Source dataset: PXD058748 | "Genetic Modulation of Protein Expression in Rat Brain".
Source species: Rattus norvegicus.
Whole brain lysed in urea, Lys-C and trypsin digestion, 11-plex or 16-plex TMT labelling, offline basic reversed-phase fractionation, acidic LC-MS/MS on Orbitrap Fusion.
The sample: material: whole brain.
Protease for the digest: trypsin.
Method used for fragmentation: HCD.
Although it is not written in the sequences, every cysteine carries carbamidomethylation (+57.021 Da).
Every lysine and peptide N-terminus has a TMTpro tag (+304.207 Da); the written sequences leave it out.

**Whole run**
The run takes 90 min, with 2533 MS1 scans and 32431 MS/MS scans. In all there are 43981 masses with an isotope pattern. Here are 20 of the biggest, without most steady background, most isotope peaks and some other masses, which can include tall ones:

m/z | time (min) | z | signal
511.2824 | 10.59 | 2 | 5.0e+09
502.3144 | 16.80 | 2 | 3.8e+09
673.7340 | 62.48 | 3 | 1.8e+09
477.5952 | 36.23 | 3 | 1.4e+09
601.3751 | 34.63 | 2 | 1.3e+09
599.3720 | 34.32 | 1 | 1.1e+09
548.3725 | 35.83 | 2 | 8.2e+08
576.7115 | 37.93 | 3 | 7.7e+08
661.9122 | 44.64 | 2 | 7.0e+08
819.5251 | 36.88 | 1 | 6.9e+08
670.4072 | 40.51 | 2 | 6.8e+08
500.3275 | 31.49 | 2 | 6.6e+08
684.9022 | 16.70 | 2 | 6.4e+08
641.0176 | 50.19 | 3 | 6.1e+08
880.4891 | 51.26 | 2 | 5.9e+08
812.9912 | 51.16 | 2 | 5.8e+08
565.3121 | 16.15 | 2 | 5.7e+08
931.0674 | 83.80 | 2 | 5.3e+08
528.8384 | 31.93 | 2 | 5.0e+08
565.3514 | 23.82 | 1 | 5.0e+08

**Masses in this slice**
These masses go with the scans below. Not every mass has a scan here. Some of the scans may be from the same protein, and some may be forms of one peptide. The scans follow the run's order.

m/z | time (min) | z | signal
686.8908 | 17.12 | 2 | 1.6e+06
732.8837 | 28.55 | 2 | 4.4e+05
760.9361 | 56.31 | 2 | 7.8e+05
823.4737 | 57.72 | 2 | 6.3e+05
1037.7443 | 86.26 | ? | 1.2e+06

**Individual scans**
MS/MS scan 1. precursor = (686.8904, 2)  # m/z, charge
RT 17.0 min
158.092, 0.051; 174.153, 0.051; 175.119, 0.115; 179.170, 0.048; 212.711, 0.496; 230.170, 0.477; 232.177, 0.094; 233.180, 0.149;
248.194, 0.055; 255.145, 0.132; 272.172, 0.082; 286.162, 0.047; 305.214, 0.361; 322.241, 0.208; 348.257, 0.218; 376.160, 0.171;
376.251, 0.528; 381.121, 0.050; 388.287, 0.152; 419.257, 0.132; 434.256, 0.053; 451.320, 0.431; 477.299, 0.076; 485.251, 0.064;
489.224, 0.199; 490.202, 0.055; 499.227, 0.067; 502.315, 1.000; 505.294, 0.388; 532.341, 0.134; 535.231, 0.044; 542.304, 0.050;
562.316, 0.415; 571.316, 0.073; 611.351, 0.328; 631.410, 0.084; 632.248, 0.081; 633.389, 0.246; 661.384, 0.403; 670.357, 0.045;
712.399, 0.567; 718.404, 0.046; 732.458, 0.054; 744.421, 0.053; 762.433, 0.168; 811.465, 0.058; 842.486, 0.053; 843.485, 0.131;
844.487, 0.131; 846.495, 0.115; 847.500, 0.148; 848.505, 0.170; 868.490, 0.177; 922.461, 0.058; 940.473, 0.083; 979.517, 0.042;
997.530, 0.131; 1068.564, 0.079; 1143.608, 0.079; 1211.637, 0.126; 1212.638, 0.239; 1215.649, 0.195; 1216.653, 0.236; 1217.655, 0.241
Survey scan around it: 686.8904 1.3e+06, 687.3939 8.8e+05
Assigned peaks: 451.320 (y1) | 611.351 (y2) | 712.399 (y3) | 811.465 (y4) | 868.490 (y5) | 997.530 (y6) | 376.251 (b1) | 505.294 (b2) | 562.316 (b3) | 661.384 (b4) | 762.433 (b5) | 922.461 (b6) | 979.517 (y6-H2O) | 744.421 (b5-H2O) | 348.257 (a1) | 477.299 (a2) | 633.389 (a4) | 305.214 (intact tag)
Best match: AEGVTCK
Probability: 99%
Other possibilities: none
Protein: Retinol-binding protein 1 (Rbp1, P02696)

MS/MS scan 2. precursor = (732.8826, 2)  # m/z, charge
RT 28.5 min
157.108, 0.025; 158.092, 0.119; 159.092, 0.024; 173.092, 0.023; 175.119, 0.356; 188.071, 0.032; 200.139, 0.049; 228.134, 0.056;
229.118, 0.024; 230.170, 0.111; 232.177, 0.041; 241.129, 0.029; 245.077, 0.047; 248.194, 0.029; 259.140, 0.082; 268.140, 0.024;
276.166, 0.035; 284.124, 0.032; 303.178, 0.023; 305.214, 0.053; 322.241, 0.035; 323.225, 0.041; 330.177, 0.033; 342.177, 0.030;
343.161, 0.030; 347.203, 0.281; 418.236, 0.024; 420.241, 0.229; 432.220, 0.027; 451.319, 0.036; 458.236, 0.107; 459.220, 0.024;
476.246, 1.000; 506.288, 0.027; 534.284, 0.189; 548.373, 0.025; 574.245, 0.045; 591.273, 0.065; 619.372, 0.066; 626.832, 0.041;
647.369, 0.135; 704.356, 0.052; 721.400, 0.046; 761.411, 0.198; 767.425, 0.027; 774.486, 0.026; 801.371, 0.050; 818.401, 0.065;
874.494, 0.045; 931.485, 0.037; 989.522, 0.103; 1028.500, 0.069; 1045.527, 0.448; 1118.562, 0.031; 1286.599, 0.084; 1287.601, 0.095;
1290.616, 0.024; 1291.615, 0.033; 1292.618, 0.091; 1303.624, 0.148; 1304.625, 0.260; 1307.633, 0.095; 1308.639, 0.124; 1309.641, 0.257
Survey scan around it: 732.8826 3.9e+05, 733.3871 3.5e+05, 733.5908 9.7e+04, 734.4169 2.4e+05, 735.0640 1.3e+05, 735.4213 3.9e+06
Assigned peaks: 175.119 (y1) | 276.166 (y2) | 347.203 (y3) | 476.246 (y4) | 591.273 (y5) | 704.356 (y6) | 818.401 (y7) | 931.485 (y8) | 1045.527 (y9) | 420.241 (b1) | 534.284 (b2) | 647.369 (b3) | 761.411 (b4) | 874.494 (b5) | 989.522 (b6) | 1118.562 (b7) | 157.108 (y1-H2O) | 158.092 (y1-NH3) | 259.140 (y2-NH3) | 330.177 (y3-NH3) | 458.236 (y4-H2O) | 459.220 (y4-NH3) | 574.245 (y5-NH3) | 801.371 (y7-NH3) | 1028.500 (y9-NH3) | 506.288 (a2) | 619.372 (a3) | 173.092 (internal-AT) | 200.139 (internal-NI-CO) | 228.134 (internal-NI) | 229.118 (internal-ID) | 245.077 (internal-DE) | 342.177 (internal-NIN) | 343.161 (internal-NID) | 305.214 (intact tag)
Best match: DNINIDEATR
Probability: 99%
Other possibilities: none
Protein: Ras-related protein Rab (Rab32, A0ABK0LDU5)

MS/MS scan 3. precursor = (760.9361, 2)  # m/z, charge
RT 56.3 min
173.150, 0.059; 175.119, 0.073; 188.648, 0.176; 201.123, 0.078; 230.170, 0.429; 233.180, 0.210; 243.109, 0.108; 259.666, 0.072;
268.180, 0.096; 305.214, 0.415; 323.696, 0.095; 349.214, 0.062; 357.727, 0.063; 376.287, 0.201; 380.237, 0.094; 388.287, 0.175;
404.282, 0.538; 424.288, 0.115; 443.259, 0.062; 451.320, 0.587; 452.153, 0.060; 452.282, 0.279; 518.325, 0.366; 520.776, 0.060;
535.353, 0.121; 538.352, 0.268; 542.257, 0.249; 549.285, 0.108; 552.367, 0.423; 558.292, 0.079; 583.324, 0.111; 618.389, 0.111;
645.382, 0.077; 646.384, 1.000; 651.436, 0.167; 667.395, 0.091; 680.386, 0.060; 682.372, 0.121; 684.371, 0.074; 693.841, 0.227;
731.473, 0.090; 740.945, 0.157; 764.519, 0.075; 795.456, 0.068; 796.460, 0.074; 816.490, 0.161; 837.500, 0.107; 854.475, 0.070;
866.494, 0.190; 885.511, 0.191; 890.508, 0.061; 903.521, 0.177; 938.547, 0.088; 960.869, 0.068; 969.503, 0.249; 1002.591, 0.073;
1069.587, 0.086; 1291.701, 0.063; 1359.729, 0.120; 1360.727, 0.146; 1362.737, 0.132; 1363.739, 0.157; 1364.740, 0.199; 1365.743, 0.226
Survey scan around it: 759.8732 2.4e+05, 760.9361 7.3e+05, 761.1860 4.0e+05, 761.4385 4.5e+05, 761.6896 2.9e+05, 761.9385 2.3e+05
Assigned peaks: 451.320 (y1) | 552.367 (y2) | 667.395 (y3) | 837.500 (y5) | 938.547 (y6) | 1069.587 (y7) | 452.282 (b1) | 583.324 (b2) | 684.371 (b3) | 854.475 (b5) | 969.503 (b6) | 424.288 (a1) | 305.214 (intact tag)
Best match: FMTGLDTK
Probability: 99%
Other possibilities: none
Protein: P-type phospholipid transporter (Abca1, A0A8I5ZLK5)

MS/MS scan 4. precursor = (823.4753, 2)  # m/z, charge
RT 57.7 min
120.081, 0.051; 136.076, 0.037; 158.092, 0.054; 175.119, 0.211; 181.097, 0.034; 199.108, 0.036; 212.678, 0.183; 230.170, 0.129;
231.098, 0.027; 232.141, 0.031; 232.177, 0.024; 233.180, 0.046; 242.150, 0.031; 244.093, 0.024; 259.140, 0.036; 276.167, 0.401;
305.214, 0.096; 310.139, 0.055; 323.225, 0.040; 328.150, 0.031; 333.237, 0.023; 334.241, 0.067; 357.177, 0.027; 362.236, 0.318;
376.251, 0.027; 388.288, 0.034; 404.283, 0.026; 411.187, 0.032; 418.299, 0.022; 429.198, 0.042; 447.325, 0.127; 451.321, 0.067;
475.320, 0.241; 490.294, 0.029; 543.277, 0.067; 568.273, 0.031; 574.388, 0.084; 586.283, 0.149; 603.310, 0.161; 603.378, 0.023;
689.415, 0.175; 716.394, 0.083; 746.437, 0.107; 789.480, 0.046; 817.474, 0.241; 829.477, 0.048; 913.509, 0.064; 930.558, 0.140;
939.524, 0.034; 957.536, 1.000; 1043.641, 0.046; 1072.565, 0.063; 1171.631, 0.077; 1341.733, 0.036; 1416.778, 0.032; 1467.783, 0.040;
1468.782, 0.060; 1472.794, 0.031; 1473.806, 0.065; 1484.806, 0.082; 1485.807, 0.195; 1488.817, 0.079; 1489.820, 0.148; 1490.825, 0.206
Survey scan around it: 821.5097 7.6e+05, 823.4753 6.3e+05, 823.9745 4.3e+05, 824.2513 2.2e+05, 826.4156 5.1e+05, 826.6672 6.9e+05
Assigned peaks: 175.119 (y1) | 276.167 (y2) | 603.310 (y5) | 716.394 (y6) | 829.477 (y7) | 957.536 (y9) | 1072.565 (y10) | 1171.631 (y11) | 362.236 (b1) | 475.320 (b2) | 574.388 (b3) | 689.415 (b4) | 746.437 (b5) | 817.474 (b6) | 930.558 (b7) | 1043.641 (b8) | 158.092 (y1-NH3) | 259.140 (y2-NH3) | 586.283 (y5-NH3) | 939.524 (y9-H2O) | 334.241 (a1) | 447.325 (a2) | 789.480 (a6) | 181.097 (internal-PT-H2O) | 199.108 (internal-PT) | 231.098 (internal-TE) | 242.150 (internal-GAI) | 244.093 (internal-DGA) | 310.139 (internal-PTE-H2O) | 328.150 (internal-PTE) | 357.177 (internal-DGAI) | 429.198 (internal-PTET) | 305.214 (intact tag)
Best match: GIVDGAILPTETR
Probability: 99%
Other possibilities: none
Protein: Autophagy related 2B (Atg2b, F1MAF8)

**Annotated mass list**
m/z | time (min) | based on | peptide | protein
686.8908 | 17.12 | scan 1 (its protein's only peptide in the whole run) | AEGVTCK | Rbp1 (rests on one peptide)
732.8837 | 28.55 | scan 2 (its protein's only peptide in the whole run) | DNINIDEATR | Rab32 (rests on one peptide)
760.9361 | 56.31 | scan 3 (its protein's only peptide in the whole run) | FMTGLDTK | Abca1 (rests on one peptide)
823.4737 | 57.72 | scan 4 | GIVDGAILPTETR | Atg2b
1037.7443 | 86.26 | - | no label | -